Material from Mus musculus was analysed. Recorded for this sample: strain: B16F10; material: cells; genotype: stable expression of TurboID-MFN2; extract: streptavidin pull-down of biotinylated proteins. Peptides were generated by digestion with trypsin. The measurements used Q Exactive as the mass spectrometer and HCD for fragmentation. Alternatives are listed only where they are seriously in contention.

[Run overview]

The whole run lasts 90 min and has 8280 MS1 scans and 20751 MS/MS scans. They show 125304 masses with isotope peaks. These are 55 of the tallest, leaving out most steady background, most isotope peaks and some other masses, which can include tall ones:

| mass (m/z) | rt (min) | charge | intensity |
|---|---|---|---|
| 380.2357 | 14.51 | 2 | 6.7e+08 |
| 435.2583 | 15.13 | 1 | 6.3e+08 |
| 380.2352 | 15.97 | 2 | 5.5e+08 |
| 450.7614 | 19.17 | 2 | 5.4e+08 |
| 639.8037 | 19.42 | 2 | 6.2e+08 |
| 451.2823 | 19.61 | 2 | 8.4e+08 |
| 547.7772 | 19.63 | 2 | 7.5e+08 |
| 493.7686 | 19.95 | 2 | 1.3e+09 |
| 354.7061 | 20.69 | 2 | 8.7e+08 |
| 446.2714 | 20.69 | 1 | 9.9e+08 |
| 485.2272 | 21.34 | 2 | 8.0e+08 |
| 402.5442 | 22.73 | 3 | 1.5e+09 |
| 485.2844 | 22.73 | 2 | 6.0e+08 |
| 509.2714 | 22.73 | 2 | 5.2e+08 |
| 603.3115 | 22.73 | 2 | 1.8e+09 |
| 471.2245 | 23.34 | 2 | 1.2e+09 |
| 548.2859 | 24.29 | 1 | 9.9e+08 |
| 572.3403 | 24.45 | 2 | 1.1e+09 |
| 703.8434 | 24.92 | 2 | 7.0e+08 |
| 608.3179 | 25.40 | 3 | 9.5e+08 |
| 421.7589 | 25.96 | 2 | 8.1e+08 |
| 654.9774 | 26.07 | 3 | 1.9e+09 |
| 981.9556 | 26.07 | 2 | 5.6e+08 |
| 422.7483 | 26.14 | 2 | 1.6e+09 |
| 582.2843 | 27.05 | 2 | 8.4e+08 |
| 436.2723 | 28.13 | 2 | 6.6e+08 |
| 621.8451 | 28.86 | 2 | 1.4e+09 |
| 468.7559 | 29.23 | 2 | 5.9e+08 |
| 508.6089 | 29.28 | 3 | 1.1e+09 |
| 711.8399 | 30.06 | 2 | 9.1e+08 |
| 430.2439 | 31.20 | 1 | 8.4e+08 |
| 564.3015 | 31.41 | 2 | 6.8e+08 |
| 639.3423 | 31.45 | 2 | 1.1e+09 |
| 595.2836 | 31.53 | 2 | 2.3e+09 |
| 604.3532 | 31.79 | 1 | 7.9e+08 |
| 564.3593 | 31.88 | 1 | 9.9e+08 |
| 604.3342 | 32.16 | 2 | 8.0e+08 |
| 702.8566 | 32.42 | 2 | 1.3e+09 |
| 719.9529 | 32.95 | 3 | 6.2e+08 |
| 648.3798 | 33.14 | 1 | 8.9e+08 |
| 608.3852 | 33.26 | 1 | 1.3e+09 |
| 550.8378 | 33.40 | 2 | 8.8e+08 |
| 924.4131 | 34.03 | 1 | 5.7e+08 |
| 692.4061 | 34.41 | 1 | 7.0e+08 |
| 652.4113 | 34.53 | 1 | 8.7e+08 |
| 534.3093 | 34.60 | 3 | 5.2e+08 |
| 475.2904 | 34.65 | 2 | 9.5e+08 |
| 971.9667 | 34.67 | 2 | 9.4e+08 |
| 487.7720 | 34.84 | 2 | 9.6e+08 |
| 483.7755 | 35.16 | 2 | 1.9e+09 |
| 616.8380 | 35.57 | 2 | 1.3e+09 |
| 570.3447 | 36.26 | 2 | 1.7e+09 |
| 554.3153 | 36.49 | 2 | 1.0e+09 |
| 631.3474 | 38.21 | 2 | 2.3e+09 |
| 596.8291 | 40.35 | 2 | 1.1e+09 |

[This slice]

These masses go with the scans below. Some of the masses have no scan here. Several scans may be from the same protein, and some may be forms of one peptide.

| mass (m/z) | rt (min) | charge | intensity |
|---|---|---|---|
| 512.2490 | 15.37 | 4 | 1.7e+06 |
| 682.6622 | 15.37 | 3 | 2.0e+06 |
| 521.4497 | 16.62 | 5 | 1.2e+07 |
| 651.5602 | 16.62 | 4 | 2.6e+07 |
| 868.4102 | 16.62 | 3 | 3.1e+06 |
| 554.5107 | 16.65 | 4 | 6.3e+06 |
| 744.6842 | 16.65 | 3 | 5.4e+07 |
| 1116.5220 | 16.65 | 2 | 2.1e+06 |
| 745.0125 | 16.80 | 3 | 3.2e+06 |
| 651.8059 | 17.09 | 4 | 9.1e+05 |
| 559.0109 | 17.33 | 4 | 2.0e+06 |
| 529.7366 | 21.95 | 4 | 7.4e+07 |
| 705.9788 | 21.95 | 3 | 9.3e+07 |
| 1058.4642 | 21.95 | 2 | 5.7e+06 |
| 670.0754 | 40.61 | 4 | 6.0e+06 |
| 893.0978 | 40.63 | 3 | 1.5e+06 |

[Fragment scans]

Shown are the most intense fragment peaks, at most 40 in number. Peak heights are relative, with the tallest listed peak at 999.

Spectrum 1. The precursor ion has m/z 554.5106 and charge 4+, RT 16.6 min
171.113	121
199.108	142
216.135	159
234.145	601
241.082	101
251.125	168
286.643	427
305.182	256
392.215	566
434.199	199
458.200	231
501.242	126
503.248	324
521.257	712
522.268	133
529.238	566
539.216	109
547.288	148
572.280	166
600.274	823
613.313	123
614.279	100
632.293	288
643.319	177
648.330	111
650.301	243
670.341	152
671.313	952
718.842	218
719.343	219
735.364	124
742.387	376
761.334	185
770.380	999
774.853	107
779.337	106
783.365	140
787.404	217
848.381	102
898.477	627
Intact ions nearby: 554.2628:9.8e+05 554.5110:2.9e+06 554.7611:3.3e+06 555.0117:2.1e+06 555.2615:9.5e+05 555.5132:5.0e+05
Ions assigned:
234.145 y2 +SK
305.182 y3 +A
392.215 y4 +S
521.257 y5 +E
650.301 y6 +E
779.337 y7 +E
458.200 b4
529.238 b5 +A
600.274 b6 +A
671.313 b7 +A
770.380 b8 +V
898.477 b9 +K
613.313 b12^2 +PTE
670.341 b13^2 +N
718.842 b14^2 +N(-nh3)
783.365 b15^2 +E
216.135 y2-H2O
503.248 y5-H2O
632.293 y6-H2O
761.334 y7-H2O
774.853 b15-NH3^2
501.242 a5
572.280 a6
643.319 a7
742.387 a8
171.113 AV internal
199.108 PT internal
719.343 b14^2 isotope
Leading candidate: ADRDAAAVKPTENN(-nh3)EEESASK
Certainty: 0.70
Close rivals: ADRDAAAVKPTEN(-nh3)NEEESASK 0.15
The site of the modification is ambiguous.
Protein: Eukaryotic translation initiation factor 5B (Eif5b, Q05D44)

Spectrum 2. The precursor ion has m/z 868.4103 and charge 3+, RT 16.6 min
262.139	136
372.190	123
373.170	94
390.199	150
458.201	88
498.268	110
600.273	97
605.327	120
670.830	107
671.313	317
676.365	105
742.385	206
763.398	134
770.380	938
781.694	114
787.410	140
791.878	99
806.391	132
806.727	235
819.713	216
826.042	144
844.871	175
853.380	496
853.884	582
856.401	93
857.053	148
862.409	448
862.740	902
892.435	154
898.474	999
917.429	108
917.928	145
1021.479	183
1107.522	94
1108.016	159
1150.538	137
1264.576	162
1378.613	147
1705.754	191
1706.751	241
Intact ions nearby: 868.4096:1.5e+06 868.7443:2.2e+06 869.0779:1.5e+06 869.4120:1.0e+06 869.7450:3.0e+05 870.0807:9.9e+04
Ions assigned:
262.139 y2 +DK
390.199 y3 +Q
605.327 y5 +SK
676.365 y6 +A
763.398 y7 +S
892.435 y8 +E
1021.479 y9 +E
1150.538 y10 +E
1264.576 y11 +N
1378.613 y12 +N
1705.754 y15 +PTE
853.380 y15^2
917.429 y16^2 +K
806.391 y22^3
458.201 b4
600.273 b6 +AA
671.313 b7 +A
770.380 b8 +V
898.474 b9 +K
498.268 b10^2 +P
791.878 b15^2
856.401 b16^2 +E
1107.522 b21^2
372.190 y3-H2O
373.170 y3-NH3
844.871 y15-NH3^2
742.385 a8
862.409 precursor-H2O^3
862.740 precursor-NH3^3
806.727 y22^3 isotope
853.884 y15^2 isotope
917.928 y16^2 isotope
1108.016 b21^2 isotope
1706.751 y15 isotope
Leading candidate: ADRDAAAVKPTENNEEESASKQDK
Certainty: 0.99
Protein: Eukaryotic translation initiation factor 5B (Eif5b, Q05D44)

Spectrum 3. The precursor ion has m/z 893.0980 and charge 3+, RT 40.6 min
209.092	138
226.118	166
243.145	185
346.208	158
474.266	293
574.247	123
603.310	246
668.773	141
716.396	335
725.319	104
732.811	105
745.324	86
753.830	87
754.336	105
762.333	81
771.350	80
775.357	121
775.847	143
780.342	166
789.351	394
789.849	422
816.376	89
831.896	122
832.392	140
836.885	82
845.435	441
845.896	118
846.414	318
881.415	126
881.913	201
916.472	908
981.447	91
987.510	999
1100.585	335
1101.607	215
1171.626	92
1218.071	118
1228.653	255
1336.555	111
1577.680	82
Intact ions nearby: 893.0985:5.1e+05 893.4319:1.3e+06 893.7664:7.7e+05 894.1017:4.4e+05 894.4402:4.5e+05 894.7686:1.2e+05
Ions assigned:
346.208 y4
474.266 y6 +GA
603.310 y7 +E
716.396 y8 +I
845.435 y9 +E
916.472 y10 +A
987.510 y11 +A
1100.585 y12 +L
1171.626 y13 +A
1228.653 y14 +G
1218.071 y25^2
243.145 b2 +NK
574.247 b5 +SED
762.333 b7 +ST
1336.555 b12
668.773 b12^2
725.319 b13^2 +L
753.830 b14^2 +G
1577.680 b15 +A
789.351 b15^2
845.896 b16^2 +L
881.415 b17^2 +A
981.447 b19^2 +AE
226.118 b2-NH3
745.324 b14-NH3^2
780.342 b15-H2O^2
836.885 b16-H2O^2
754.336 b14^2 isotope
789.849 b15^2 isotope
881.913 b17^2 isotope
Leading candidate: NKSEDSTKDDTDLGALAAEIEGAGAAK
Certainty: 0.99
Protein: Eukaryotic translation initiation factor 5B (Eif5b, Q05D44)

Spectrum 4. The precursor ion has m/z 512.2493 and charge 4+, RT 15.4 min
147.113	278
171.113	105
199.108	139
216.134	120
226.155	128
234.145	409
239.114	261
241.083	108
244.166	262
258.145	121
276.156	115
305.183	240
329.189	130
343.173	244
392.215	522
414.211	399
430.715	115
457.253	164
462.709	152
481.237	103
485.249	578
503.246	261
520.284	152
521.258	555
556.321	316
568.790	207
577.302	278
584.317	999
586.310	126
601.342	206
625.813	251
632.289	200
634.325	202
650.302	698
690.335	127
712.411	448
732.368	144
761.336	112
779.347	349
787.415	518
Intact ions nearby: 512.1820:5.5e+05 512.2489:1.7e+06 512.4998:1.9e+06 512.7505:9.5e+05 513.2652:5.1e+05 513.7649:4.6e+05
Ions assigned:
147.113 y1 +K
234.145 y2 +S
305.183 y3 +A
392.215 y4 +S
521.258 y5 +E
650.302 y6 +E
779.347 y7 +E
343.173 b3 +RDA
414.211 b4 +A
485.249 b5 +A
584.317 b6 +V
712.411 b7 +K
520.284 b10^2 +PTE
577.302 b11^2 +N
634.325 b12^2 +N
216.134 y2-H2O
503.246 y5-H2O
632.289 y6-H2O
761.336 y7-H2O
568.790 b11-NH3^2
625.813 b12-NH3^2
690.335 b13-NH3^2
457.253 a5
556.321 a6
171.113 AV internal
199.108 PT internal
226.155 KP internal
Leading candidate: RDAAAVKPTENNEEESASK
Certainty: 0.99
Protein: Eukaryotic translation initiation factor 5B (Eif5b, Q05D44)

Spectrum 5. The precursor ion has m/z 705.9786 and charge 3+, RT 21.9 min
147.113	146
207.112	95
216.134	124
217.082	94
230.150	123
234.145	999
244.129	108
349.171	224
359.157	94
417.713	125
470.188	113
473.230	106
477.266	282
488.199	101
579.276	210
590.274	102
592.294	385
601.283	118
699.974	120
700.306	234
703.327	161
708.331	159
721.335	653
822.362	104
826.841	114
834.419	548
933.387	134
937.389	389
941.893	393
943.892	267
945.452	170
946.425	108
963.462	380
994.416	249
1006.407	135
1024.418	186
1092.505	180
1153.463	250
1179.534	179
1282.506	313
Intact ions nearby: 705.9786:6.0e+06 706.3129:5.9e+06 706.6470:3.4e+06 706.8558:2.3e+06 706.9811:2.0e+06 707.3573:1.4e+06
Ions assigned:
147.113 y1 +K
234.145 y2 +S
349.171 y3 +D
477.266 y4 +K
592.294 y5 +D
721.335 y6 +E
834.419 y7 +L
417.713 y7^2
963.462 y8 +E
1092.505 y9 +E
1179.534 y10 +S
590.274 y10^2
826.841 y14^2
943.892 y16^2 +SF
994.416 y17^2 +T
230.150 b2 +KT
579.276 b5 +SFD
822.362 b7 +EN
937.389 b8 +D
1024.418 b9 +S
1153.463 b10 +E
1282.506 b11 +E
941.893 b16^2
216.134 y2-H2O
703.327 y6-H2O
945.452 y8-H2O
473.230 y8-H2O^2
1006.407 b9-H2O
933.387 b16-NH3^2
699.974 precursor-H2O^3
700.306 precursor-NH3^3
217.082 SE internal
244.129 DK internal
359.157 DKD internal
488.199 EDKD internal
Leading candidate: KTSFDENDSEELEDKDSK
Certainty: 0.99
Protein: Eukaryotic translation initiation factor 5B (Eif5b, Q05D44)

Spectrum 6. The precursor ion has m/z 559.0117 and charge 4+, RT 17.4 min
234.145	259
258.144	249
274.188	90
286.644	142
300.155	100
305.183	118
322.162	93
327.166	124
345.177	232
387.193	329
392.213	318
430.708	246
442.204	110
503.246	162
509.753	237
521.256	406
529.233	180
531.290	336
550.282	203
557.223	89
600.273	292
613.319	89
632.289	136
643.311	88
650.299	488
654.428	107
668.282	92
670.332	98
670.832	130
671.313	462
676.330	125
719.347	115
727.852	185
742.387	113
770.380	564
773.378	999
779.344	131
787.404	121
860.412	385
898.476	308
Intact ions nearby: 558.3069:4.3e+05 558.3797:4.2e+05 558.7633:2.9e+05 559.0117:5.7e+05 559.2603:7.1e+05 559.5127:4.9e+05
Compared with scan 4, this peptide measures about 187.05 Da heavier. Recurring here: that scan's y2, y3, y4, y5, y6 and y7. Shifted by that mass, divided by the ion's charge: scan 4's b12^2 to 727.852 (b14^2 here).
Ions assigned:
234.145 y2 +SK
305.183 y3 +A
392.213 y4 +S
521.256 y5 +E
650.299 y6 +E
779.344 y7 +E
668.282 y12^2
529.233 b5
600.273 b6 +A
671.313 b7 +A
770.380 b8 +V
898.476 b9 +K
613.319 b12^2 +PTE
670.332 b13^2 +N
727.852 b14^2 +N(deam)
503.246 y5-H2O
632.289 y6-H2O
742.387 a8
557.223 PTENN(deam) internal
670.832 b13^2 isotope
Leading candidate: ADRDAAAVKPTENN(deam)EEESASK
Certainty: 0.55
Close rivals: ADRDAAAVKPTEN(deam)NEEESASK 0.40
The site of the modification is ambiguous.
Protein: Eukaryotic translation initiation factor 5B (Eif5b, Q05D44)

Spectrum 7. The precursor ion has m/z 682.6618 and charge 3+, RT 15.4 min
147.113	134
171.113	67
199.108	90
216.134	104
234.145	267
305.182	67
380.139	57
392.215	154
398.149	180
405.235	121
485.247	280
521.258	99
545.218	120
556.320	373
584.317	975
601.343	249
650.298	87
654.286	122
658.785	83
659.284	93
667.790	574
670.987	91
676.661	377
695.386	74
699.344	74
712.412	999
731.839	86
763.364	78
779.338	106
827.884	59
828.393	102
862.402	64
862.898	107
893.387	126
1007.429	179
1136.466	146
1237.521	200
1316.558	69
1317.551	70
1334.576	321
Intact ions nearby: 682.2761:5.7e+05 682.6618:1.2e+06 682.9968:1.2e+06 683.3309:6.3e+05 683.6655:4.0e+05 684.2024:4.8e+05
Same neutral mass as scan 4, at another charge and at about the same time. Recurring here: that scan's b7, y1, y2, y3, y4, y5, y6 and y7.
Ions assigned:
147.113 y1 +K
234.145 y2 +S
305.182 y3 +A
392.215 y4 +S
521.258 y5 +E
650.298 y6 +E
779.338 y7 +E
893.387 y8 +N
1007.429 y9 +N
1136.466 y10 +E
1237.521 y11 +T
1334.576 y12 +P
667.790 y12^2
731.839 y13^2 +K
485.247 b5
584.317 b6 +V
712.412 b7 +K
405.235 b8^2 +P
763.364 b14^2
827.884 b15^2 +E
216.134 y2-H2O
1316.558 y12-H2O
1317.551 y12-NH3
658.785 y12-H2O^2
695.386 b7-NH3
862.402 b16-H2O^2
862.898 b16-NH3^2
556.320 a6
676.661 precursor-H2O^3
171.113 AV internal
199.108 PT internal
659.284 y12-H2O^2 isotope
828.393 b15^2 isotope
Leading candidate: RDAAAVKPTENNEEESASK
Certainty: 0.99
Protein: Eukaryotic translation initiation factor 5B (Eif5b, Q05D44)

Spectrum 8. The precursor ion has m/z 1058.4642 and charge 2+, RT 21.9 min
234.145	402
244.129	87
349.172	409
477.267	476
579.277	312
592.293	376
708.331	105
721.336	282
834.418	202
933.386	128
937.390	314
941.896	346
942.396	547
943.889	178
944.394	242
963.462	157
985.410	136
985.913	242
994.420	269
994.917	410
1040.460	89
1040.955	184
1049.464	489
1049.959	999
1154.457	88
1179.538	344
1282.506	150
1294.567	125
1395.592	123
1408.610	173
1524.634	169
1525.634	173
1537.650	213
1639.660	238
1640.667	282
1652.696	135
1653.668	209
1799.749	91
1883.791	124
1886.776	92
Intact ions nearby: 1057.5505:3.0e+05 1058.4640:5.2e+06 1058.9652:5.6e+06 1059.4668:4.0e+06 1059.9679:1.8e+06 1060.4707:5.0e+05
Same neutral mass as scan 5, in a different charge state and at about the same time. Recurring here: scan 5's y4, y5, y6, y7, y8, y10, y16^2 and y17^2.
Ions assigned:
234.145 y2 +SK
349.172 y3 +D
477.267 y4 +K
592.293 y5 +D
721.336 y6 +E
834.418 y7 +L
963.462 y8 +E
1179.538 y10 +SE
1294.567 y11 +D
1408.610 y12 +N
1537.650 y13 +E
1799.749 y15 +FD
1886.776 y16 +S
943.889 y16^2
994.420 y17^2 +T
579.277 b5
937.390 b8 +END
1282.506 b11 +SEE
1395.592 b12 +L
1524.634 b13 +E
1639.660 b14 +D
941.896 b16^2 +KD
985.410 b17^2 +S
933.386 b16-NH3^2
1049.464 precursor-H2O^2
1049.959 precursor-NH3^2
244.129 DK internal
942.396 b16^2 isotope
944.394 y16^2 isotope
985.913 b17^2 isotope
994.917 y17^2 isotope
1525.634 b13 isotope
1640.667 b14 isotope
Leading candidate: KTSFDENDSEELEDKDSK
Certainty: 0.99
Protein: Eukaryotic translation initiation factor 5B (Eif5b, Q05D44)

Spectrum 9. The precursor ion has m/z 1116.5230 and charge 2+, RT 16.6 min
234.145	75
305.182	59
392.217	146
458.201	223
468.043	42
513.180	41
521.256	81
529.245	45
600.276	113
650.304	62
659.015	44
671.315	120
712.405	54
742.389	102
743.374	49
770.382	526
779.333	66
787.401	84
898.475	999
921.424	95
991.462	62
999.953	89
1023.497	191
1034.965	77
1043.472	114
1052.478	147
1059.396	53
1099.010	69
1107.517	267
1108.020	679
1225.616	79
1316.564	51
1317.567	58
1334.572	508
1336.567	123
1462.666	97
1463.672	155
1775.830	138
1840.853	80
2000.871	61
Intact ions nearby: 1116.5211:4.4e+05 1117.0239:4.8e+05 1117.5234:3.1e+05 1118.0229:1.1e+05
Relative to scan 4, this peptide measures about 186.06 Da heavier. Shared peaks include scan 4's y2, y3, y4, y5, y6 and y7. Shifted by that mass: scan 4's b3 to 529.245 (b5 here), b4 to 600.276 (b6 here), b5 to 671.315 (b7 here), b6 to 770.382 (b8 here), b7 to 898.475 (b9 here).
Ions assigned:
234.145 y2 +SK
305.182 y3 +A
392.217 y4 +S
521.256 y5 +E
650.304 y6 +E
779.333 y7 +E
1334.572 y12
1462.666 y13 +K
1023.497 y19^2
458.201 b4
529.245 b5 +A
600.276 b6 +A
671.315 b7 +A
770.382 b8 +V
898.475 b9 +K
1225.616 b12 +PTE
1840.853 b17
999.953 b19^2 +SA
1043.472 b20^2 +S
1316.564 y12-H2O
1317.567 y12-NH3
1034.965 b20-NH3^2
742.389 a8
1107.517 precursor-H2O^2
1108.020 precursor-NH3^2
1463.672 y13 isotope
Leading candidate: ADRDAAAVKPTENNEEESASK
Certainty: 0.99
Protein: Eukaryotic translation initiation factor 5B (Eif5b, Q05D44)

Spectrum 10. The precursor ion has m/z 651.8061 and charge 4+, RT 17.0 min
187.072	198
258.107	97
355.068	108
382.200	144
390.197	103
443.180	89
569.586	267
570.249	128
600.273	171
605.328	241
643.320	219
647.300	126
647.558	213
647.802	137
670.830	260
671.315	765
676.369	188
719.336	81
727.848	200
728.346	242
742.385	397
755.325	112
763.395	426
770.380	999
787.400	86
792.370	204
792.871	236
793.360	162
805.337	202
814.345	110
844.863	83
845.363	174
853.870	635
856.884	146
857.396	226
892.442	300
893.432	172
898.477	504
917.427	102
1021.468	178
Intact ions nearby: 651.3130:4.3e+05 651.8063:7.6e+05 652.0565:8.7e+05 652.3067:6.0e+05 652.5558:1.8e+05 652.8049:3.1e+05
Relative to scan 2, the neutral mass is about 0.99 Da heavier. Shared peaks include that scan's b8, b9, y3, y5, y6, y7, y8 and y9. Moved by the same mass, divided by the ion's charge: that scan's b15^2 to 792.370, b16^2 to 856.884, y15^2 to 853.870.
Ions assigned:
390.197 y3 +QDK
605.328 y5 +SK
676.369 y6 +A
763.395 y7 +S
382.200 y7^2
892.442 y8 +E
1021.468 y9 +E
805.337 y14^2
853.870 y15^2 +P
569.586 y15^3
187.072 b2 +AD
600.273 b6
671.315 b7 +A
770.380 b8 +V
898.477 b9 +K
670.830 b13^2
727.848 b14^2 +N
792.370 b15^2 +E
856.884 b16^2 +E
844.863 y15-H2O^2
845.363 y15-NH3^2
719.336 b14-NH3^2
643.320 a7
742.385 a8
647.300 precursor-H2O^4
647.558 precursor-NH3^4
258.107 DAA internal
443.180 PTEN(deam) internal
728.346 b14^2 isotope
792.871 b15^2 isotope
Leading candidate: ADRDAAAVKPTEN(deam)NEEESASKQDK
Certainty: 0.80
Close rivals: ADRDAAAVKPTENN(deam)EEESASKQDK 0.10
The site of the modification is ambiguous.
Protein: Eukaryotic translation initiation factor 5B (Eif5b, Q05D44)

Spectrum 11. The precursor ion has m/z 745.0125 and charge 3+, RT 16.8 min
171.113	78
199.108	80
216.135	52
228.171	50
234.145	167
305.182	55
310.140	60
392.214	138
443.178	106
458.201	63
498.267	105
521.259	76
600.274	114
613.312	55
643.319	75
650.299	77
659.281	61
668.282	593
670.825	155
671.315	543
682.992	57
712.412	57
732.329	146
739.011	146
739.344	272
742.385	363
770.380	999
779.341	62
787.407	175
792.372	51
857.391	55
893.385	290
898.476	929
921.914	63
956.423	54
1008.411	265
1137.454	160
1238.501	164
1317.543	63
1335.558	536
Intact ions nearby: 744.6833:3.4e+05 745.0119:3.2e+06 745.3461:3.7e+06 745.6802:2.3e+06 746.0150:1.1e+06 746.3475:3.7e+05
Against scan 9, the neutral mass is about 0.98 Da heavier. The peaks in common include scan 9's b8, b9, y2, y3, y4, y5, y6 and y7. Shifted by that mass: scan 9's y12 to 1335.558.
Ions assigned:
234.145 y2 +SK
305.182 y3 +A
392.214 y4 +S
521.259 y5 +E
650.299 y6 +E
779.341 y7 +E
893.385 y8 +N
1008.411 y9 +N(deam)
1137.454 y10 +E
1238.501 y11 +T
1335.558 y12 +P
668.282 y12^2
732.329 y13^2 +K
682.992 y19^3
458.201 b4
600.274 b6 +AA
671.315 b7 +A
770.380 b8 +V
898.476 b9 +K
498.267 b10^2 +P
613.312 b12^2 +TE
670.825 b13^2 +N(deam)
792.372 b15^2 +NE
216.135 y2-H2O
1317.543 y12-H2O
659.281 y12-H2O^2
956.423 b18-NH3^2
643.319 a7
742.385 a8
739.011 precursor-H2O^3
739.344 precursor-NH3^3
171.113 AV internal
199.108 PT internal
228.171 VK internal
443.178 PTEN(deam) internal
Leading candidate: ADRDAAAVKPTEN(deam)NEEESASK
Certainty: 0.99
Protein: Eukaryotic translation initiation factor 5B (Eif5b, Q05D44)

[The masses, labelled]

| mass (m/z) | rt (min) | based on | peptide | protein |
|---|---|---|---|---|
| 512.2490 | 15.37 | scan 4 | RDAAAVKPTENNEEESASK | Eif5b |
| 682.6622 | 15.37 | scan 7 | RDAAAVKPTENNEEESASK | Eif5b |
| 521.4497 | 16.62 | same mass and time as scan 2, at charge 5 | ADRDAAAVKPTENNEEESASKQDK | Eif5b |
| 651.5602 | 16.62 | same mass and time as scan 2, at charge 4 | ADRDAAAVKPTENNEEESASKQDK | Eif5b |
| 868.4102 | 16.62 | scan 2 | ADRDAAAVKPTENNEEESASKQDK | Eif5b |
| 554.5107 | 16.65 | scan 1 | ADRDAAAVKPTENN(-nh3)EEESASK (site uncertain) | Eif5b |
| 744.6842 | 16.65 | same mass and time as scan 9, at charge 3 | ADRDAAAVKPTENNEEESASK | Eif5b |
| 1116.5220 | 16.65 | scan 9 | ADRDAAAVKPTENNEEESASK | Eif5b |
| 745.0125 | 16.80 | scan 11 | ADRDAAAVKPTEN(deam)NEEESASK | Eif5b |
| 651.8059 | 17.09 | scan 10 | ADRDAAAVKPTEN(deam)NEEESASKQDK (site uncertain) | Eif5b |
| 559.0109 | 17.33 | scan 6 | ADRDAAAVKPTENN(deam)EEESASK (site uncertain) | Eif5b |
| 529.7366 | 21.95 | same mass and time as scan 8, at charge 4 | KTSFDENDSEELEDKDSK | Eif5b |
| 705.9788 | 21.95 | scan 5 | KTSFDENDSEELEDKDSK | Eif5b |
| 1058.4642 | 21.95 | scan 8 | KTSFDENDSEELEDKDSK | Eif5b |
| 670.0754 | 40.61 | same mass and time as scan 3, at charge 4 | NKSEDSTKDDTDLGALAAEIEGAGAAK | Eif5b |
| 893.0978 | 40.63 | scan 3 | NKSEDSTKDDTDLGALAAEIEGAGAAK | Eif5b |

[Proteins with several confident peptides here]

- Scans 1, 2, 3, 4, 5, 6, 7, 8, 9, 10 and 11: 5 peptides of Eukaryotic translation initiation factor 5B (Eif5b, Q05D44). These scans cover residues 7-33, 74-97 and 106-123 of its 1216 residues.